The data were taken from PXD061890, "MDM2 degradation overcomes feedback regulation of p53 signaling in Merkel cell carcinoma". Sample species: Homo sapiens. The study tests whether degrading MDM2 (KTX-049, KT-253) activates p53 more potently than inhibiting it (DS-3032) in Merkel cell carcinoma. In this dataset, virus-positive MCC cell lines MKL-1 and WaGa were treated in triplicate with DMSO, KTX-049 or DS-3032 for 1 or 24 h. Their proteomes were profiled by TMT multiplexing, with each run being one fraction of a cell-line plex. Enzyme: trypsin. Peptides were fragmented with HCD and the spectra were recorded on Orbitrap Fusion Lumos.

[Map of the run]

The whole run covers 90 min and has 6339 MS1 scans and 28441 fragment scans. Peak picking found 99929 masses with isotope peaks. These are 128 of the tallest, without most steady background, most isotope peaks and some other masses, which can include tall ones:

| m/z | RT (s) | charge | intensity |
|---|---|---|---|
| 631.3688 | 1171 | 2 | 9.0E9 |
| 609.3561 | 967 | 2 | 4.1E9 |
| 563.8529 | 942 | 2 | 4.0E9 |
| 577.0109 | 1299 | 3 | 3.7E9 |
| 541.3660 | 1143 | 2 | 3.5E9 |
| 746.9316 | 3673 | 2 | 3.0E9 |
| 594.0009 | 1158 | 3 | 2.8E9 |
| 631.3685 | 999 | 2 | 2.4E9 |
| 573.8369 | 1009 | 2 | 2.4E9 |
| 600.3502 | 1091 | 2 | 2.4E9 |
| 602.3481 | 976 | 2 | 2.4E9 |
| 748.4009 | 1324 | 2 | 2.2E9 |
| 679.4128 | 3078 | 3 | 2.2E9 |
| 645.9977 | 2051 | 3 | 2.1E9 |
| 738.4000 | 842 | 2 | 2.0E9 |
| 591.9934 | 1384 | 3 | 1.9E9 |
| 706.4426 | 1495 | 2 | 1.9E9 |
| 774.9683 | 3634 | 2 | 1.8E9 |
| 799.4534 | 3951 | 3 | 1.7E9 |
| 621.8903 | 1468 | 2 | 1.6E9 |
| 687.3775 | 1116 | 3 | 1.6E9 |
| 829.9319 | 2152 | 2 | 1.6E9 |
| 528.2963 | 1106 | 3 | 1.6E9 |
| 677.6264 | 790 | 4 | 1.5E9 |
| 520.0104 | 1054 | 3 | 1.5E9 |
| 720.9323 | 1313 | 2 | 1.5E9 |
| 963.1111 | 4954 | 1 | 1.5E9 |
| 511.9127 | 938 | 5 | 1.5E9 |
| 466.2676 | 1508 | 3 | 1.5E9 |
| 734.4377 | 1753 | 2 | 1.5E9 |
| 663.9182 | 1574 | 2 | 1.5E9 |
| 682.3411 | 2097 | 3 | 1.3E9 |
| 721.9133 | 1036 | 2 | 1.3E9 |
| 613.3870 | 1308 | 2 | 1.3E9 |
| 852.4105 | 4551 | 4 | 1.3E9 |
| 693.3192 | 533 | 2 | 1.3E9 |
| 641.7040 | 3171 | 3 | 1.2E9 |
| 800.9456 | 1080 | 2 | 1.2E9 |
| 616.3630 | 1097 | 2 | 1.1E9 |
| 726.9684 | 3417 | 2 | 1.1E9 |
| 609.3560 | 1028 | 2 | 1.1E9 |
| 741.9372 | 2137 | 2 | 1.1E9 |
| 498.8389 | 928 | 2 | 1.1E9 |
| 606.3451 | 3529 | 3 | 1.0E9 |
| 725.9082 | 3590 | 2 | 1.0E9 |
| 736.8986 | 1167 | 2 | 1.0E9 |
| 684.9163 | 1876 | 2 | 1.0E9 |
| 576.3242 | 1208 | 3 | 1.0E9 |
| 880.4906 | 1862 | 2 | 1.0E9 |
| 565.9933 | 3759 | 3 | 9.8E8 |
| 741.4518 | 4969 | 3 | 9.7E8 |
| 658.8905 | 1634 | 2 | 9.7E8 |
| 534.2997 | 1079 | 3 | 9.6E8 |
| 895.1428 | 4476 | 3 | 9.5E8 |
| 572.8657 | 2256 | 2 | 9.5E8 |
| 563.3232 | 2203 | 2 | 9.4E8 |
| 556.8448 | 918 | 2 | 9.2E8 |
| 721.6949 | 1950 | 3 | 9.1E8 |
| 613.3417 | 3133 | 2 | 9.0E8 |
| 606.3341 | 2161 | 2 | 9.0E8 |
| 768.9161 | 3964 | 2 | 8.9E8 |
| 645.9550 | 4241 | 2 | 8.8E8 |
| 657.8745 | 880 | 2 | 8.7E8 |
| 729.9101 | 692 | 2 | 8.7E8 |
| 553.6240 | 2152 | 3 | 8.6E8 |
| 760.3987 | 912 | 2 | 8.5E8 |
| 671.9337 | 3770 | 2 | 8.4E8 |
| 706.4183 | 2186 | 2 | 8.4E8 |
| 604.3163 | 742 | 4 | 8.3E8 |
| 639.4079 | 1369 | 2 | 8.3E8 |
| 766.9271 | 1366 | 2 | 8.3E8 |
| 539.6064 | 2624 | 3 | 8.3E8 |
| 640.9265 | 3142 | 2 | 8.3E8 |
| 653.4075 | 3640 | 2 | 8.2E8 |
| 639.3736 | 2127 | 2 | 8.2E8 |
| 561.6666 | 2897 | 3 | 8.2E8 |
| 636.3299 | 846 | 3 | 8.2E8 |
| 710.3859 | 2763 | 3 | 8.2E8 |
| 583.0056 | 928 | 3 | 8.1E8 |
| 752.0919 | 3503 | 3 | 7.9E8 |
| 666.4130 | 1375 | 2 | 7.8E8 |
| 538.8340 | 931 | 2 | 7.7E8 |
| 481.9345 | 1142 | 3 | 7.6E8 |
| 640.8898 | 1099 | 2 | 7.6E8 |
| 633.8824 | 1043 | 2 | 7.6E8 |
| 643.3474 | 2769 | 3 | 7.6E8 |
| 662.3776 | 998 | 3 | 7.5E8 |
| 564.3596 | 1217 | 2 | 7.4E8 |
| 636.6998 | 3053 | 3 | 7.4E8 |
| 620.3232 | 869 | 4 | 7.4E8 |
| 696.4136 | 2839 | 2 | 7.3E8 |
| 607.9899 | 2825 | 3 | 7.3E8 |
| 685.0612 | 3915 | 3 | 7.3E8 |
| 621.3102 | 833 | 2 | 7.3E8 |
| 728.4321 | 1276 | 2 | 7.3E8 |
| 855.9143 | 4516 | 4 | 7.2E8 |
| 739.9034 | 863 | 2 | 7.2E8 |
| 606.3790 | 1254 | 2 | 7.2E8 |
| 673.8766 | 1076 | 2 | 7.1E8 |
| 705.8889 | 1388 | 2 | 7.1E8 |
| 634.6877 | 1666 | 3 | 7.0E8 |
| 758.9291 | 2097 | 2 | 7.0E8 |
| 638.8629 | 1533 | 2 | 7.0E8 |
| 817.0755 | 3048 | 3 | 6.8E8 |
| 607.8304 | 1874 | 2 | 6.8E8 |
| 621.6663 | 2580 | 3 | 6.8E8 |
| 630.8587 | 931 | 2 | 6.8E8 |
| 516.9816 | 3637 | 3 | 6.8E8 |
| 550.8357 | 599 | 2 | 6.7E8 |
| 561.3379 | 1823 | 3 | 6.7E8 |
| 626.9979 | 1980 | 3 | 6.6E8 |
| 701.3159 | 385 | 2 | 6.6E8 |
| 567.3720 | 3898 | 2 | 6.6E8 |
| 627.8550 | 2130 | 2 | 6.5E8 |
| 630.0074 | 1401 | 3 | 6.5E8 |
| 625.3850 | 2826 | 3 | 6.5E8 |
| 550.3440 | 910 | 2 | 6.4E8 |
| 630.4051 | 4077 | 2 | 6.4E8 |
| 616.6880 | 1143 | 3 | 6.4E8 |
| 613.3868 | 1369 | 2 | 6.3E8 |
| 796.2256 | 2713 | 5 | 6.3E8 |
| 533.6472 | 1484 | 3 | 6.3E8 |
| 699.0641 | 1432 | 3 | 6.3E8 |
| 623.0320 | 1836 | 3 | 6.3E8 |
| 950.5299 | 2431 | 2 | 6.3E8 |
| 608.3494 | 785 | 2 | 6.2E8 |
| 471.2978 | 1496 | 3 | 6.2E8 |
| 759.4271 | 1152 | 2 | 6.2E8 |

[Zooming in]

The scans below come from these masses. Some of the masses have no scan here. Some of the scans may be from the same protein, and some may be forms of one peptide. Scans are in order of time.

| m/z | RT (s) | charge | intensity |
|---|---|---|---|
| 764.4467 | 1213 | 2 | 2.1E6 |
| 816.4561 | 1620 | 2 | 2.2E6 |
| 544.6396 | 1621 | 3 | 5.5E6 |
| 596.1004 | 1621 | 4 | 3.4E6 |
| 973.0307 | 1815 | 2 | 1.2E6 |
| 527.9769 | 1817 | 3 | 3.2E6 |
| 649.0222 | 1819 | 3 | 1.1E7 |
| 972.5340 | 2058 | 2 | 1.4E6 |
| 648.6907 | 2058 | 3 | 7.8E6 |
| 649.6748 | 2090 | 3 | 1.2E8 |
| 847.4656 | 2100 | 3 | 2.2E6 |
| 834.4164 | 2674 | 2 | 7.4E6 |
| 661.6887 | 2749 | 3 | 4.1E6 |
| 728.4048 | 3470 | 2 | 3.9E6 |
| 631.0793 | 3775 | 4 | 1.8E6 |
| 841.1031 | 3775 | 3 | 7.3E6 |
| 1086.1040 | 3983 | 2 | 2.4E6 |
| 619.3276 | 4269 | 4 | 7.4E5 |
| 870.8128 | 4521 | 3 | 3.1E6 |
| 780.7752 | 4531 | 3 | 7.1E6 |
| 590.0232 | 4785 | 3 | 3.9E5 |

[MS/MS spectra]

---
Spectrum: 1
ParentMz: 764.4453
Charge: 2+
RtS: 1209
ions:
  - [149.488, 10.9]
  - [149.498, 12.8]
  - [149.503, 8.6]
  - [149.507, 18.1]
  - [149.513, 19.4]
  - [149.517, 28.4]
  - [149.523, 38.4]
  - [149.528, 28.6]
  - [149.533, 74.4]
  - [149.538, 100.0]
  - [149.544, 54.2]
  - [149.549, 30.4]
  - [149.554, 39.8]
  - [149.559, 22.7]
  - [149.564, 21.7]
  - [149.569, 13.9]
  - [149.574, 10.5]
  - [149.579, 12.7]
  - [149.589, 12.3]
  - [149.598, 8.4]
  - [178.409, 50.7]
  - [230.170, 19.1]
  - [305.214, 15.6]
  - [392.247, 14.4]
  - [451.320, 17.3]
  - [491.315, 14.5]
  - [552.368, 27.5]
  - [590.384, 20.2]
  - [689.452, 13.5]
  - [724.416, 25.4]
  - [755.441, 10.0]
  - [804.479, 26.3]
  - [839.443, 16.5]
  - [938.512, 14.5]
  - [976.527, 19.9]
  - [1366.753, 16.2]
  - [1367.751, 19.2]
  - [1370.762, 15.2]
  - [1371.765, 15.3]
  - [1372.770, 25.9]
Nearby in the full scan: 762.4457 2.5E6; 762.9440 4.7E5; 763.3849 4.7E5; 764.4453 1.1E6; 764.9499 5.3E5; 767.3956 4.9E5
Leading candidate: (+304.21)-SVVVDGDTK(+304.21) (confidence 99%)
From: Phosphatidylinositol 3-kinase regulatory subunit beta (PIK3R2, O00459)
Identified fragments: 451.320 = y1, 552.368 = y2, 724.416 = y4, 839.443 = y5, 938.512 = y6, 392.247 = b1, 491.315 = b2, 590.384 = b3, 689.452 = b4, 804.479 = b5, 976.527 = b7, 755.441 = p-H2O^2, 305.214 = tag ion

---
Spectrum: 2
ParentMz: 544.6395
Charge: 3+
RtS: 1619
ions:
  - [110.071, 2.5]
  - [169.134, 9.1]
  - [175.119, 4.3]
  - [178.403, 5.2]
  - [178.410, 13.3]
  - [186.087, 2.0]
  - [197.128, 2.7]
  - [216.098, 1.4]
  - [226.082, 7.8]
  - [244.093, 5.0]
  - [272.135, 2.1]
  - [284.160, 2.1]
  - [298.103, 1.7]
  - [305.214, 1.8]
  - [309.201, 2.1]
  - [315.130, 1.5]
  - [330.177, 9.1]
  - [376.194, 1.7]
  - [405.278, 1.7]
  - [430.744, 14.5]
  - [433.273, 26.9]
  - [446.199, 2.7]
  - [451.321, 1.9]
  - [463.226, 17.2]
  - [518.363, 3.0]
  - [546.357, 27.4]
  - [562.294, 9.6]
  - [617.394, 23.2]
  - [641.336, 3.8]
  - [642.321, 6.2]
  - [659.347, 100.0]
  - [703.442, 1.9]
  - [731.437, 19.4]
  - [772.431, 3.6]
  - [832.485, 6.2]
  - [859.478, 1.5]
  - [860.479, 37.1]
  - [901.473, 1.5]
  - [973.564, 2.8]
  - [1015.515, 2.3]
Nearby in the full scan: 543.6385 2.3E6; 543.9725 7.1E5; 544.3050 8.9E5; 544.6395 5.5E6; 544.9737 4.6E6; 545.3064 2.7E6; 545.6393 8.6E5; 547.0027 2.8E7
Leading candidate: (+304.21)-QIANEIPVSSNR (confidence 99%)
From: 5'-3' exoribonuclease 1 (XRN1, Q8IZH2)
Identified fragments: 175.119 = y1, 376.194 = y3, 463.226 = y4, 562.294 = y5, 659.347 = y6, 330.177 = y6^2, 772.431 = y7, 901.473 = y8, 1015.515 = y9, 433.273 = b1, 546.357 = b2, 617.394 = b3, 731.437 = b4, 860.479 = b5, 973.564 = b6, 272.135 = y2-NH3, 446.199 = y4-NH3, 641.336 = y6-H2O, 642.321 = y6-NH3, 405.278 = a1, 518.363 = a2, 703.442 = a4, 832.485 = a5, 169.134 = internal PV-CO, 186.087 = internal AN, 197.128 = internal PV, 216.098 = internal NE-CO, 226.082 = internal NE-H2O, 244.093 = internal NE, 284.160 = internal PVS, 315.130 = internal ANE, 305.214 = tag ion

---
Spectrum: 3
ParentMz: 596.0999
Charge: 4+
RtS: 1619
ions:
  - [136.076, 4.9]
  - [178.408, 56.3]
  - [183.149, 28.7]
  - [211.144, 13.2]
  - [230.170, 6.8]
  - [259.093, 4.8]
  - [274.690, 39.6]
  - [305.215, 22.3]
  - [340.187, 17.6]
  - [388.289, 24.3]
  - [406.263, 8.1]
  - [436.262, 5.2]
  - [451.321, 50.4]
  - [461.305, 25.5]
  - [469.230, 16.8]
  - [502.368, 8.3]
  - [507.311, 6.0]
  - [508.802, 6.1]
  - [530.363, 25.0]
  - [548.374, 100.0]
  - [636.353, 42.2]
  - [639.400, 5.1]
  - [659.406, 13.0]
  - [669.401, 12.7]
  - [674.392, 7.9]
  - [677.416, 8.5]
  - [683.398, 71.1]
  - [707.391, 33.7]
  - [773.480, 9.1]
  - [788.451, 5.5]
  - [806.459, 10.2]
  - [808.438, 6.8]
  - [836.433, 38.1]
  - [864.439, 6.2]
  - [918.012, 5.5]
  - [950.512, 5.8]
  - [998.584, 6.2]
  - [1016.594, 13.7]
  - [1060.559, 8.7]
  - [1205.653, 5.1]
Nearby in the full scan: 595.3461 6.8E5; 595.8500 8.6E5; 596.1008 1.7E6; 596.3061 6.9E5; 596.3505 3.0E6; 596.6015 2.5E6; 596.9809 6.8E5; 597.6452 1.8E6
Leading candidate: (+304.21)-TTEAEPK(+304.21)PLEEPK(+304.21) (confidence 99%)
From: Putative RNA-binding protein 15B (RBM15B, Q8NDT2)
Identified fragments: 451.321 = y1, 548.374 = y2, 274.690 = y2^2, 677.416 = y3, 806.459 = y4, 1016.594 = y6, 508.802 = y6^2, 773.480 = y8^2, 406.263 = b1, 507.311 = b2, 636.353 = b3, 707.391 = b4, 836.433 = b5, 683.398 = b7^2, 530.363 = y2-H2O, 659.406 = y3-H2O, 788.451 = y4-H2O, 998.584 = y6-H2O, 674.392 = b7-H2O^2, 808.438 = a5, 183.149 = internal PL-CO, 211.144 = internal PL, 259.093 = internal EE, 340.187 = internal PLE, 469.230 = internal PLEE, 305.215 = tag ion

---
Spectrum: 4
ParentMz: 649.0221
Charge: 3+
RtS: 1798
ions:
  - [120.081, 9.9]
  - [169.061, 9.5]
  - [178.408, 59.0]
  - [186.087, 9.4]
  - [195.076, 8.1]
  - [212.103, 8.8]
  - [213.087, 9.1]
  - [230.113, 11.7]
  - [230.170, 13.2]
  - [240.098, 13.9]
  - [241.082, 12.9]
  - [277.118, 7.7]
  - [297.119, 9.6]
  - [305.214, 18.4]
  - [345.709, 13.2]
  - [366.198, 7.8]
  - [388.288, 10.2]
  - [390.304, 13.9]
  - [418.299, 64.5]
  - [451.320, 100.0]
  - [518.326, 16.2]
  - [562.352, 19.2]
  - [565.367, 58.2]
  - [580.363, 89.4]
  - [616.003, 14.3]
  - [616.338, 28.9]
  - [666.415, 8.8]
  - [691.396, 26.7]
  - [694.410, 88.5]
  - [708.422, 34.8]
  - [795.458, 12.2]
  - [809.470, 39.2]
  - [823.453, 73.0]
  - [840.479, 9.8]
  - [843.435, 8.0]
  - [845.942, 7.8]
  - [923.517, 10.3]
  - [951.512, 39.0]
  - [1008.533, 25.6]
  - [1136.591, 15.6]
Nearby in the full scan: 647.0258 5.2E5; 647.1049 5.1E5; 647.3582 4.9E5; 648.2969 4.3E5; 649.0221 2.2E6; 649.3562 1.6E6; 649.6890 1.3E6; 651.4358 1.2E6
Leading candidate: (+304.21)-IFEEQGQTQEK(+304.21) (confidence 99%)
From: Phosphatidylinositol 3-kinase regulatory subunit beta (PIK3R2, O00459)
Identified fragments: 451.320 = y1, 580.363 = y2, 708.422 = y3, 809.470 = y4, 418.299 = b1, 565.367 = b2, 694.410 = b3, 823.453 = b4, 951.512 = b5, 1008.533 = b6, 1136.591 = b7, 562.352 = y2-H2O, 691.396 = y3-NH3, 345.709 = y3-H2O^2, 390.304 = a1, 666.415 = a3, 795.458 = a4, 923.517 = a5, 186.087 = internal QG, 212.103 = internal QT-H2O, 230.113 = internal QT, 277.118 = internal FE, 120.081 = imm F, 305.214 = tag ion

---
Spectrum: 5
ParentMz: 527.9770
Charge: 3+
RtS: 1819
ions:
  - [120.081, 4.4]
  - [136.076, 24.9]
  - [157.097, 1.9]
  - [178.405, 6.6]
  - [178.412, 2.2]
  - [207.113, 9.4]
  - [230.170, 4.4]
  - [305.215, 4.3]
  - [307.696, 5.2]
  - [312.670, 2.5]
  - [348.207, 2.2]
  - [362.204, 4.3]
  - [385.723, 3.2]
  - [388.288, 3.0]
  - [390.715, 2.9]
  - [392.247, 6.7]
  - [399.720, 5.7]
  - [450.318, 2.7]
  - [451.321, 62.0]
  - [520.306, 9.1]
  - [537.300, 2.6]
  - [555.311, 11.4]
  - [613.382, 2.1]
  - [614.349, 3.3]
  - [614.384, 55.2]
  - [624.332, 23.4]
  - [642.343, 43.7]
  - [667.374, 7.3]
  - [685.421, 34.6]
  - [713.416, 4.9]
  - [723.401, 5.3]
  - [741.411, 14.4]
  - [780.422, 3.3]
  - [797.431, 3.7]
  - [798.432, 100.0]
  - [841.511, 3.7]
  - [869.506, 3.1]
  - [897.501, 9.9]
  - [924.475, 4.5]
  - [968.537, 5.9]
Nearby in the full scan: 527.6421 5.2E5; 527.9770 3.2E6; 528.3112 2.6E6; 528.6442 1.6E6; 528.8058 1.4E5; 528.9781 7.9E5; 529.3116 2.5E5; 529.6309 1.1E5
Leading candidate: (+304.21)-SYSVGVAYK(+304.21) (confidence 99%)
From: FSD1-like protein (FSD1L, Q9BXM9)
Identified fragments: 451.321 = y1, 614.384 = y2, 307.696 = y2^2, 685.421 = y3, 841.511 = y5, 392.247 = b1, 555.311 = b2, 642.343 = b3, 741.411 = b4, 798.432 = b5, 897.501 = b6, 968.537 = b7, 537.300 = b2-H2O, 624.332 = b3-H2O, 723.401 = b4-H2O, 780.422 = b5-H2O, 614.349 = a3, 713.416 = a4, 869.506 = a6, 157.097 = internal VG, 136.076 = imm Y, 305.215 = tag ion

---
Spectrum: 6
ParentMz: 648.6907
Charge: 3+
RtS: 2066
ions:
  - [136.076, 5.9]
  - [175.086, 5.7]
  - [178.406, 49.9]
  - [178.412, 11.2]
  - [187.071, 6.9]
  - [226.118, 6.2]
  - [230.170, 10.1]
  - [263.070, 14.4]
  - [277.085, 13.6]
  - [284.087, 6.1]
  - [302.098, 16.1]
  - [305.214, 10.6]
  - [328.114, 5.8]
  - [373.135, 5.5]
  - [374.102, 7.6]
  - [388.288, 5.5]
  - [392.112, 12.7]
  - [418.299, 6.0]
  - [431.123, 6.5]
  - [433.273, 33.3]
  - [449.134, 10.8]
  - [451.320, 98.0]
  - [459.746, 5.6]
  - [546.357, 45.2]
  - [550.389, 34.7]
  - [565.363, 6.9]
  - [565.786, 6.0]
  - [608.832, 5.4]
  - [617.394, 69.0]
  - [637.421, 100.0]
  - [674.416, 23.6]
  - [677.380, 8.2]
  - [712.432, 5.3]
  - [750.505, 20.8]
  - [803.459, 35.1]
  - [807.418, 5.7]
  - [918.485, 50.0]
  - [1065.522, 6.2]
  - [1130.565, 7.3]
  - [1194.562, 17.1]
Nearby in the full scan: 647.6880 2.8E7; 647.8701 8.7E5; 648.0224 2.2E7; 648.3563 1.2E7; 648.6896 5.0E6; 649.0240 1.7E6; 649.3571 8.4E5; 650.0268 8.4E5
Leading candidate: (+304.21)-QLAGEDM(+15.99)EISVK(+304.21) (confidence 99%)
From: Calpain-1 catalytic subunit (CAPN1, P07384)
Identified fragments: 451.320 = y1, 550.389 = y2, 637.421 = y3, 750.505 = y4, 433.273 = b1, 546.357 = b2, 617.394 = b3, 674.416 = b4, 803.459 = b5, 918.485 = b6, 1065.522 = b7, 1194.562 = b8, 1130.565 = b8-CH4SO, 187.071 = internal GE, 263.070 = internal DM(+15.99), 277.085 = internal M(+15.99)E, 284.087 = internal GED-H2O, 302.098 = internal GED, 373.135 = internal AGED, 374.102 = internal EDM(+15.99)-H2O, 392.112 = internal EDM(+15.99), 449.134 = internal GEDM(+15.99), 305.214 = tag ion

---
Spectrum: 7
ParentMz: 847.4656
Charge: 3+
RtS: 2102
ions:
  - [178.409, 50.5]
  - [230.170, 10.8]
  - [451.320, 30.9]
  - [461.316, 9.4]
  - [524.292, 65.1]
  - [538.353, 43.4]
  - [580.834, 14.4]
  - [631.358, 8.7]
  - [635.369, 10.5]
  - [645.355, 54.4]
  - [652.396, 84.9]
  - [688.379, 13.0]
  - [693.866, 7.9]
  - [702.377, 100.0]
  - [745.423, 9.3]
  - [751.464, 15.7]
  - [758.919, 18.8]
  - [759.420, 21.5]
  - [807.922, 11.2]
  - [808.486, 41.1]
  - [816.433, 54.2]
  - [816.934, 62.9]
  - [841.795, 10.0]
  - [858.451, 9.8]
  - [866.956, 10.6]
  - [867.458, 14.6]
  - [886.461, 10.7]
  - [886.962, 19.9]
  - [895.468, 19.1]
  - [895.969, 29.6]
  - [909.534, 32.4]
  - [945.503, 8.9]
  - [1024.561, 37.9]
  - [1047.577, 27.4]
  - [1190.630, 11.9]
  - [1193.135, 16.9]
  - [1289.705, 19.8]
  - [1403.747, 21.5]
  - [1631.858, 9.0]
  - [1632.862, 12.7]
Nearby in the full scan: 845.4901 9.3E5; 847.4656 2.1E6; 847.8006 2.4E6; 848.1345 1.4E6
Leading candidate: (+304.21)-RPTVSSDLENIDTGVNSK(+304.21) (confidence 99%)
From: G2/mitotic-specific cyclin-B2 (CCNB2, O95067)
Identified fragments: 451.320 = y1, 538.353 = y2, 652.396 = y3, 751.464 = y4, 808.486 = y5, 909.534 = y6, 1024.561 = y7, 461.316 = b1, 1047.577 = b7, 524.292 = b7^2, 580.834 = b8^2, 1289.705 = b9, 645.355 = b9^2, 1403.747 = b10, 702.377 = b10^2, 758.919 = b11^2, 1631.858 = b12, 816.433 = b12^2, 866.956 = b13^2, 895.468 = b14^2, 635.369 = y3-NH3, 693.866 = b10-NH3^2, 807.922 = b12-NH3^2, 858.451 = b13-NH3^2, 886.461 = b14-H2O^2, 886.962 = b14-NH3^2, 841.795 = p-NH3^3, 759.420 = b11^2 13C, 816.934 = b12^2 13C, 867.458 = b13^2 13C, 895.969 = b14^2 13C, 1632.862 = b12 13C

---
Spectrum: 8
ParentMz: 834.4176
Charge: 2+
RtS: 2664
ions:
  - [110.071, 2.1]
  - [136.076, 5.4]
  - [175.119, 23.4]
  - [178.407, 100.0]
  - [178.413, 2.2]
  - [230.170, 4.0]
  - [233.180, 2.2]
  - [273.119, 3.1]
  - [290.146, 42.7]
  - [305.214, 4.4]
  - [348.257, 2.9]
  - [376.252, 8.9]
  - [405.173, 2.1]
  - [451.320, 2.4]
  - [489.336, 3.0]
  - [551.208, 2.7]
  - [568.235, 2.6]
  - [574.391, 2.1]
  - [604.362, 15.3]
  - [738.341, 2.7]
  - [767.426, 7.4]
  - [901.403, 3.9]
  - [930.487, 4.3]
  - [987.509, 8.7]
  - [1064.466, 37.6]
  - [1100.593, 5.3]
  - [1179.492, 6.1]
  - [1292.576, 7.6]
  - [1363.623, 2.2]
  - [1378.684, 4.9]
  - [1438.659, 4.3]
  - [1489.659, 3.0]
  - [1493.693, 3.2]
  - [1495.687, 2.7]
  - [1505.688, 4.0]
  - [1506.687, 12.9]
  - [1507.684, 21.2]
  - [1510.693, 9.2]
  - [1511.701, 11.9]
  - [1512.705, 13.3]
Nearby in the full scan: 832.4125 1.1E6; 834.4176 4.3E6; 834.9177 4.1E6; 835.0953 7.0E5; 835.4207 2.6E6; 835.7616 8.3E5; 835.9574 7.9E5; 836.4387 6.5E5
Leading candidate: (+304.21)-ALDYYGLYDDR (confidence 99%)
From: Putative RNA-binding protein 15B (RBM15B, Q8NDT2)
Identified fragments: 175.119 = y1, 290.146 = y2, 405.173 = y3, 568.235 = y4, 738.341 = y6, 901.403 = y7, 1064.466 = y8, 1179.492 = y9, 1292.576 = y10, 376.252 = b1, 489.336 = b2, 604.362 = b3, 767.426 = b4, 930.487 = b5, 987.509 = b6, 1100.593 = b7, 1378.684 = b9, 273.119 = y2-NH3, 551.208 = y4-NH3, 348.257 = a1, 136.076 = imm Y, 305.214 = tag ion

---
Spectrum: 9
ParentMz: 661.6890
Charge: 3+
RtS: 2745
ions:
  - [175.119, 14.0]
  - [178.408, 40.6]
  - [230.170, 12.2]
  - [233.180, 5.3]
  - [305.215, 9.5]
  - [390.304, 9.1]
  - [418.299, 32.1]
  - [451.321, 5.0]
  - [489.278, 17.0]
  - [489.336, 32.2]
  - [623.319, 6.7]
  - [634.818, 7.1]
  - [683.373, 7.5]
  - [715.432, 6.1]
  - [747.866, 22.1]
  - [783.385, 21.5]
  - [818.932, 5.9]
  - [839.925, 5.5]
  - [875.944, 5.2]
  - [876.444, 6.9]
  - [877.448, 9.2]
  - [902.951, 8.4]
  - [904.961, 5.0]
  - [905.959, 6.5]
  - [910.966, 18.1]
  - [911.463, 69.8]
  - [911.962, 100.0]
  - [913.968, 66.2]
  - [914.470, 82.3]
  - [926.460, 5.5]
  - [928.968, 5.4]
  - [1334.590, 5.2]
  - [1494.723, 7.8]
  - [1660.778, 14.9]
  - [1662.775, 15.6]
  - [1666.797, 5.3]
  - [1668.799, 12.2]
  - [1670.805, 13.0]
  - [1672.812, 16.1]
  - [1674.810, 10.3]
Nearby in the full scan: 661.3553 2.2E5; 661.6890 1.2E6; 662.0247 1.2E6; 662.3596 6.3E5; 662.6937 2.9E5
Leading candidate: no confident match

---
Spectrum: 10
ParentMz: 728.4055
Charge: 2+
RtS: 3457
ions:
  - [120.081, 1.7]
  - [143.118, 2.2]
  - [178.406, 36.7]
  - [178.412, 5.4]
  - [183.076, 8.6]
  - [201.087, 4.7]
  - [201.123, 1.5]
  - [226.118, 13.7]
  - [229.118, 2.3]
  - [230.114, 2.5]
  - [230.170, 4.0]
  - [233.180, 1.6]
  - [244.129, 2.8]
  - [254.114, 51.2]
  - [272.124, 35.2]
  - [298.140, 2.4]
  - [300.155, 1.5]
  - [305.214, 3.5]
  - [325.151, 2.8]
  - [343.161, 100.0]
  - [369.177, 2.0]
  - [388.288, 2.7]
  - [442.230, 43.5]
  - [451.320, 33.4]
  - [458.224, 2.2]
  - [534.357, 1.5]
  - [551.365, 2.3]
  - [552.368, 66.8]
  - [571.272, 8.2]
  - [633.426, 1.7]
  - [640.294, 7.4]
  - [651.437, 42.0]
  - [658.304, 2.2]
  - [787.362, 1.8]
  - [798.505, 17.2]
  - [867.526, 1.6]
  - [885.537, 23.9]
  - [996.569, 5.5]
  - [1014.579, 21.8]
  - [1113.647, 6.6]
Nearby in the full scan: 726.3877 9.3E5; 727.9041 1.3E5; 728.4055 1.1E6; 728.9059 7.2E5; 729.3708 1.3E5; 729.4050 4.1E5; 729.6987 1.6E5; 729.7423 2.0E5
Leading candidate: (+42.01)-ASAAVESFVTK(+304.21) (confidence 99%)
From: DNA-binding protein SMUBP-2 (IGHMBP2, P38935)
Identified fragments: 451.320 = y1, 552.368 = y2, 651.437 = y3, 798.505 = y4, 885.537 = y5, 1014.579 = y6, 1113.647 = y7, 201.087 = b2, 272.124 = b3, 343.161 = b4, 442.230 = b5, 571.272 = b6, 658.304 = b7, 534.357 = y2-H2O, 633.426 = y3-H2O, 867.526 = y5-H2O, 996.569 = y6-H2O, 183.076 = b2-H2O, 254.114 = b3-H2O, 325.151 = b4-H2O, 640.294 = b7-H2O, 787.362 = b8-H2O, 244.129 = a3, 201.123 = internal VT, 229.118 = internal VE, 230.114 = internal SAA, 300.155 = internal AVE, 120.081 = imm F, 305.214 = tag ion

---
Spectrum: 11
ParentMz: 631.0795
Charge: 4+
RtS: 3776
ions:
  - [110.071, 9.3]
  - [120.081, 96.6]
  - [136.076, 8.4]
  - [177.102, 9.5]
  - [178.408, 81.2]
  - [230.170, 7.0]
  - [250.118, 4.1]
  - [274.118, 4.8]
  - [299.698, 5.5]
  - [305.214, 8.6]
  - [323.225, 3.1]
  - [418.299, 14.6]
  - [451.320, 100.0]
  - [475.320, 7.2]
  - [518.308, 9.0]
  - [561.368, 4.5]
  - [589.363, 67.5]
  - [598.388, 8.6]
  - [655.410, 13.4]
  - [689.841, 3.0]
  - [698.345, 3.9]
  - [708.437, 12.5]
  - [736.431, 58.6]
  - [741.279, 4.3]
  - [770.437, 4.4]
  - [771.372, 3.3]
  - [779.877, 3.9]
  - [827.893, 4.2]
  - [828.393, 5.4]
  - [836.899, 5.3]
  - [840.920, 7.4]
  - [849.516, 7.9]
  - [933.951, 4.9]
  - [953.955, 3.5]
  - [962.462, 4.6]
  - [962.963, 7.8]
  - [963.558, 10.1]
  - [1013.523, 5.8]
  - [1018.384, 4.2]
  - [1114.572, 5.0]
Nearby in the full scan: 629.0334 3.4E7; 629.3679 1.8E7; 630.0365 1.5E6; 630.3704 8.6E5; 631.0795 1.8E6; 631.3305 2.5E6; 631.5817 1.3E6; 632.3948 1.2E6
Leading candidate: (+304.21)-IGNFLNYGSHTGDADGFK(+304.21) (confidence 99%)
From: Inverted formin-2 (INF2, Q27J81)
Identified fragments: 451.320 = y1, 598.388 = y2, 299.698 = y2^2, 655.410 = y3, 770.437 = y4, 1013.523 = y7, 1114.572 = y8, 698.345 = y11^2, 779.877 = y12^2, 836.899 = y13^2, 418.299 = b1, 475.320 = b2, 589.363 = b3, 736.431 = b4, 849.516 = b5, 963.558 = b6, 840.920 = b13^2, 933.951 = b15^2, 962.462 = b16^2, 827.893 = y13-H2O^2, 828.393 = y13-NH3^2, 953.955 = b16-NH3^2, 561.368 = a3, 708.437 = a4, 110.071 = imm H, 120.081 = imm F, 136.076 = imm Y, 305.214 = tag ion, 962.963 = b16^2 13C

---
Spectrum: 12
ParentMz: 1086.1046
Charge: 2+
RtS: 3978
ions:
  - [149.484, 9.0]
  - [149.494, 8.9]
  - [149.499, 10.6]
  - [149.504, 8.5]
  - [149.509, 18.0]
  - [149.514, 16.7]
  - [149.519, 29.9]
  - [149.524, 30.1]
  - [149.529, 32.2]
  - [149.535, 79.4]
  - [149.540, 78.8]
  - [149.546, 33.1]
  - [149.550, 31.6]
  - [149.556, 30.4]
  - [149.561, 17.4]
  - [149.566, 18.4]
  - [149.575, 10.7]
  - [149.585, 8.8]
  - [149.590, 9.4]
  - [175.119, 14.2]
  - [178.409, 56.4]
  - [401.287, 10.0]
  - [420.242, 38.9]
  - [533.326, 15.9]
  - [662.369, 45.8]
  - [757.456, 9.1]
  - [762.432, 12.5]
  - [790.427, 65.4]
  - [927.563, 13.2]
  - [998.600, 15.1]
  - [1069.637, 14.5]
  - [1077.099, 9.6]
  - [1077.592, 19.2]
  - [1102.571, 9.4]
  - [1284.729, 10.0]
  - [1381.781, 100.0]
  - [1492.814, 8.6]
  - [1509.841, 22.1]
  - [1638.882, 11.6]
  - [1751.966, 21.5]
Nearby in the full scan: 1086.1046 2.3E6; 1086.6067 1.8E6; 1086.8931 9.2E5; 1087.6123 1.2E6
Leading candidate: (+304.21)-DLEQPSQAAGINLEIIR (confidence 99%)
From: Inverted formin-2 (INF2, Q27J81)
Identified fragments: 175.119 = y1, 401.287 = y3, 757.456 = y6, 927.563 = y8, 998.600 = y9, 1069.637 = y10, 1284.729 = y12, 1381.781 = y13, 1509.841 = y14, 1638.882 = y15, 1751.966 = y16, 420.242 = b1, 533.326 = b2, 662.369 = b3, 790.427 = b4, 1102.571 = b7, 1492.814 = y14-NH3, 762.432 = a4, 1077.099 = p-H2O^2, 1077.592 = p-NH3^2

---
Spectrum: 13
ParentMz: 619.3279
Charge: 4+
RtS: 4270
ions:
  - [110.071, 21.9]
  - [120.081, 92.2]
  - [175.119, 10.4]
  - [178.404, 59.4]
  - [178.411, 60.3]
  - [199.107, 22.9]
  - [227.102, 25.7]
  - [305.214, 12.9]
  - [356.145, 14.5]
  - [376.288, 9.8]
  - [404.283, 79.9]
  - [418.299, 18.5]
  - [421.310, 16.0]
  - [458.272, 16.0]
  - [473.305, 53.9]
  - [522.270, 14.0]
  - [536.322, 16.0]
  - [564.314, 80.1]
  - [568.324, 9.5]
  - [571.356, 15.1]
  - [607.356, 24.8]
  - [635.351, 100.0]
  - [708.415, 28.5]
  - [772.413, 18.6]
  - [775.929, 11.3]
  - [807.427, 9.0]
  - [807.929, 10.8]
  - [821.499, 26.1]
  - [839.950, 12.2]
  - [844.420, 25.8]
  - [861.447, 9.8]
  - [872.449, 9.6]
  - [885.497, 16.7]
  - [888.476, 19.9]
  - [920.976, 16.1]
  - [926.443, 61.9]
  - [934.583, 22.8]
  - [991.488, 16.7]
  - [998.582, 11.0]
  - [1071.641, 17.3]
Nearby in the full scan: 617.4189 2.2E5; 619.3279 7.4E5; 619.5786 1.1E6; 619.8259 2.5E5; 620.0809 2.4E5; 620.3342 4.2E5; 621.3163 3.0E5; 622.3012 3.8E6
Leading candidate: (+304.21)-VC(+57.02)APEETTFHLLHLSLM(+15.99)R (confidence 99%)
From: 5'-3' exoribonuclease 1 (XRN1, Q8IZH2)
Identified fragments: 175.119 = y1, 522.270 = y4, 772.413 = y6, 885.497 = y7, 998.582 = y8, 568.324 = y9^2, 807.427 = y13^2, 404.283 = b1, 564.314 = b2, 635.351 = b3, 861.447 = b5, 458.272 = y4-CH4SO, 571.356 = y5-CH4SO, 708.415 = y6-CH4SO, 821.499 = y7-CH4SO, 934.583 = y8-CH4SO, 1071.641 = y9-CH4SO, 376.288 = a1, 536.322 = a2, 607.356 = a3, 199.107 = internal PE-CO, 227.102 = internal PE, 356.145 = internal PEE, 110.071 = imm H, 120.081 = imm F, 305.214 = tag ion, 807.929 = y13^2 13C

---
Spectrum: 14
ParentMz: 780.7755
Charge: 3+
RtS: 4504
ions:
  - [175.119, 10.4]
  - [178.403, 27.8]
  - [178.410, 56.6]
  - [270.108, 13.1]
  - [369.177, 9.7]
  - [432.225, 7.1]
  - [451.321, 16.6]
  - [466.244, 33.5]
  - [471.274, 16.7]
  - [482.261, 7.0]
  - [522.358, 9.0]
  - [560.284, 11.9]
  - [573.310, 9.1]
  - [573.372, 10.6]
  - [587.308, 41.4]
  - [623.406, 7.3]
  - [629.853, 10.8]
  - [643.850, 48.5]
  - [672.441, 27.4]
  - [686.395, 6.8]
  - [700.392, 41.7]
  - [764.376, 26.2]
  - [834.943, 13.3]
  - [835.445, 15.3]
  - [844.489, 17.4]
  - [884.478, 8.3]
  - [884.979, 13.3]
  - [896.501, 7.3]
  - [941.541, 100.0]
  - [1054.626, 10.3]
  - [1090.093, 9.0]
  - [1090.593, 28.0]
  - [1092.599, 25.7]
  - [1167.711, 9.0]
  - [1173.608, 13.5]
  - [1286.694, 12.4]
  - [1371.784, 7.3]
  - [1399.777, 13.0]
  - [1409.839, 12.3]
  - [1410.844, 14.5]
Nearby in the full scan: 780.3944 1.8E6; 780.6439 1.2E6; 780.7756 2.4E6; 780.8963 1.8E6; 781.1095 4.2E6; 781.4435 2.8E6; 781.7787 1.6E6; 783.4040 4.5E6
Leading candidate: (+304.21)-ERPEDLELLPGDVLVVSR (confidence 90%)
From: Phosphatidylinositol 3-kinase regulatory subunit beta (PIK3R2, O00459)
Identified fragments: 175.119 = y1, 573.372 = y5, 672.441 = y6, 844.489 = y8, 941.541 = y9, 471.274 = y9^2, 1054.626 = y10, 1167.711 = y11, 1409.839 = y13, 466.244 = b5^2, 1173.608 = b7, 587.308 = b7^2, 1286.694 = b8, 643.850 = b8^2, 1399.777 = b9, 700.392 = b9^2, 834.943 = b12^2, 884.478 = b13^2, 1371.784 = a9, 270.108 = internal PGD, 369.177 = internal PGDV, 482.261 = internal PGDVL, 835.445 = b12^2 13C, 884.979 = b13^2 13C, 1410.844 = y13 13C

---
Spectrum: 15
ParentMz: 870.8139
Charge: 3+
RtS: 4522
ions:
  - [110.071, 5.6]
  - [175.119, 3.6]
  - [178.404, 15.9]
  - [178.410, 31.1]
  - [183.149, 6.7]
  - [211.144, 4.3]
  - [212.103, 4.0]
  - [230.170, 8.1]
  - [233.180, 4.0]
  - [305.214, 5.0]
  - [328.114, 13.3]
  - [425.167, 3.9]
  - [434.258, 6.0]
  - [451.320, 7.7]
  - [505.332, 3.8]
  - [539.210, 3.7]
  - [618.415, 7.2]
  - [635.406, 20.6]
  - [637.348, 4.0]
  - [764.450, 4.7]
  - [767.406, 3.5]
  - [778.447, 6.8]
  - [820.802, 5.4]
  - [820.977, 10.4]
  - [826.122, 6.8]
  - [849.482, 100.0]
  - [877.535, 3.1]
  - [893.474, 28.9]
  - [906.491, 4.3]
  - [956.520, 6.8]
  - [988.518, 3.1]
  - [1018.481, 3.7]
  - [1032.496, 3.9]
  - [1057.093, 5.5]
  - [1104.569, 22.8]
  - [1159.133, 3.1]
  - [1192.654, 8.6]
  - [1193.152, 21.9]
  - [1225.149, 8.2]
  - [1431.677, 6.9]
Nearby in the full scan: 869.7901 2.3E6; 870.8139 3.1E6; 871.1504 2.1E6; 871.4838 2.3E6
Leading candidate: (+304.21)-EM(+15.99)LFEGGPRPWILEPSK(+304.21) (confidence 90%)
From: Nuclear pore membrane glycoprotein 210 (NUP210, Q8TEM1)
Identified fragments: 451.320 = y1, 635.406 = y3, 764.450 = y4, 877.535 = y5, 820.977 = y12^2, 434.258 = b1, 988.518 = b14^2, 906.491 = b5-CH4SO, 849.482 = p-CH4SO^3, 305.214 = tag ion

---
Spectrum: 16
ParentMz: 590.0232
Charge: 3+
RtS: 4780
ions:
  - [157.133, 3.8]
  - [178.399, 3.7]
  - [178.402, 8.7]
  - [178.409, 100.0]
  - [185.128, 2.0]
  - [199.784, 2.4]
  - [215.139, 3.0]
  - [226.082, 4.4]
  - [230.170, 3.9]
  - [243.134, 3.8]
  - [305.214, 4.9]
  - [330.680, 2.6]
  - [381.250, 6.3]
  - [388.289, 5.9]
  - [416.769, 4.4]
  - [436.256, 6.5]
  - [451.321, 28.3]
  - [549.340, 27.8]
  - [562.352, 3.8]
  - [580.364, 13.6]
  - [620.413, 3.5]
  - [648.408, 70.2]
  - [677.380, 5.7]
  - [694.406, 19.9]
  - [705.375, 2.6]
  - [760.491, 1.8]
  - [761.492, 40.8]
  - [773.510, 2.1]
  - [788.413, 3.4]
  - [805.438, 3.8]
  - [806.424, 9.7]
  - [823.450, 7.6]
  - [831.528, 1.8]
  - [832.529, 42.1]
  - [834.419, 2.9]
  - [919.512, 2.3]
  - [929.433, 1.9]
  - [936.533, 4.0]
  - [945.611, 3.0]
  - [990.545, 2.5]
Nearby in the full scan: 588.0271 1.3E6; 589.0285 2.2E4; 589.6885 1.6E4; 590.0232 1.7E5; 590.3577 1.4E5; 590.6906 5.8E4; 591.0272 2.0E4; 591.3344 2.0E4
Leading candidate: (+304.21)-MLVLALENEK(+304.21) (confidence 99%)
From: Shugoshin 1 (SGO1, Q5FBB7)
Identified fragments: 451.321 = y1, 580.364 = y2, 694.406 = y3, 823.450 = y4, 936.533 = y5, 436.256 = b1, 549.340 = b2, 648.408 = b3, 761.492 = b4, 832.529 = b5, 945.611 = b6, 562.352 = y2-H2O, 677.380 = y3-NH3, 805.438 = y4-H2O, 806.424 = y4-NH3, 919.512 = y5-NH3, 990.545 = y6-NH3, 620.413 = a3, 157.133 = internal LA-CO, 185.128 = internal LA, 215.139 = internal LE-CO, 243.134 = internal LE, 305.214 = tag ion

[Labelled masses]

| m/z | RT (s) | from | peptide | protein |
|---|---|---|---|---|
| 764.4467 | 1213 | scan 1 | (+304.21)-SVVVDGDTK(+304.21) | PIK3R2 |
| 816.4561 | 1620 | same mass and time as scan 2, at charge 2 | (+304.21)-QIANEIPVSSNR | XRN1 |
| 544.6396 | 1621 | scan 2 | (+304.21)-QIANEIPVSSNR | XRN1 |
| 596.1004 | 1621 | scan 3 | (+304.21)-TTEAEPK(+304.21)PLEEPK(+304.21) | RBM15B |
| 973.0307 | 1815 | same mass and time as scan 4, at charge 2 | (+304.21)-IFEEQGQTQEK(+304.21) | PIK3R2 |
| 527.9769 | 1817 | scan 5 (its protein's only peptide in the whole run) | (+304.21)-SYSVGVAYK(+304.21) | FSD1L (rests on one peptide) |
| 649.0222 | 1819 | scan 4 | (+304.21)-IFEEQGQTQEK(+304.21) | PIK3R2 |
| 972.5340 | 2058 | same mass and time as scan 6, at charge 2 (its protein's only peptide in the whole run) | (+304.21)-QLAGEDM(+15.99)EISVK(+304.21) | CAPN1 (rests on one peptide) |
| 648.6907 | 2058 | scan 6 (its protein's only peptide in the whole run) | (+304.21)-QLAGEDM(+15.99)EISVK(+304.21) | CAPN1 (rests on one peptide) |
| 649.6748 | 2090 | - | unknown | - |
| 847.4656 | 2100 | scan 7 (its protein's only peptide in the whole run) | (+304.21)-RPTVSSDLENIDTGVNSK(+304.21) | CCNB2 (rests on one peptide) |
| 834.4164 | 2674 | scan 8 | (+304.21)-ALDYYGLYDDR | RBM15B |
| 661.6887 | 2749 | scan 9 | unknown | - |
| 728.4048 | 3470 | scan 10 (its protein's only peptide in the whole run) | (+42.01)-ASAAVESFVTK(+304.21) | IGHMBP2 (rests on one peptide) |
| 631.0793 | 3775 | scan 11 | (+304.21)-IGNFLNYGSHTGDADGFK(+304.21) | INF2 |
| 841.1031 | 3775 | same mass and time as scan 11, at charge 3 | (+304.21)-IGNFLNYGSHTGDADGFK(+304.21) | INF2 |
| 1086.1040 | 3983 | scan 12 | (+304.21)-DLEQPSQAAGINLEIIR | INF2 |
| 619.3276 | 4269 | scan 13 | (+304.21)-VC(+57.02)APEETTFHLLHLSLM(+15.99)R | XRN1 |
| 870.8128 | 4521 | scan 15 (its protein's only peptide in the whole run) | (+304.21)-EM(+15.99)LFEGGPRPWILEPSK(+304.21) | NUP210 (rests on one peptide) |
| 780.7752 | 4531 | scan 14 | (+304.21)-ERPEDLELLPGDVLVVSR | PIK3R2 |
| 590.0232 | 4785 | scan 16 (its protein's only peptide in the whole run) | (+304.21)-MLVLALENEK(+304.21) | SGO1 (rests on one peptide) |

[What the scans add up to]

- Scans 1, 4 and 14: 3 peptides of Phosphatidylinositol 3-kinase regulatory subunit beta (PIK3R2, O00459). These scans cover residues 18-35, 490-500 and 658-666 of its 728 residues.
- Scans 2 and 13: 2 peptides of 5'-3' exoribonuclease 1 (XRN1, Q8IZH2). These scans cover residues 238-255 and 1379-1390 of its 1706 residues.
- Scans 3 and 8: 2 peptides of Putative RNA-binding protein 15B (RBM15B, Q8NDT2). These scans cover residues 303-313 and 690-702 of its 890 residues.
- Scans 11 and 12: 2 peptides of Inverted formin-2 (INF2, Q27J81). These scans cover residues 764-781 and 821-837 of its 1249 residues.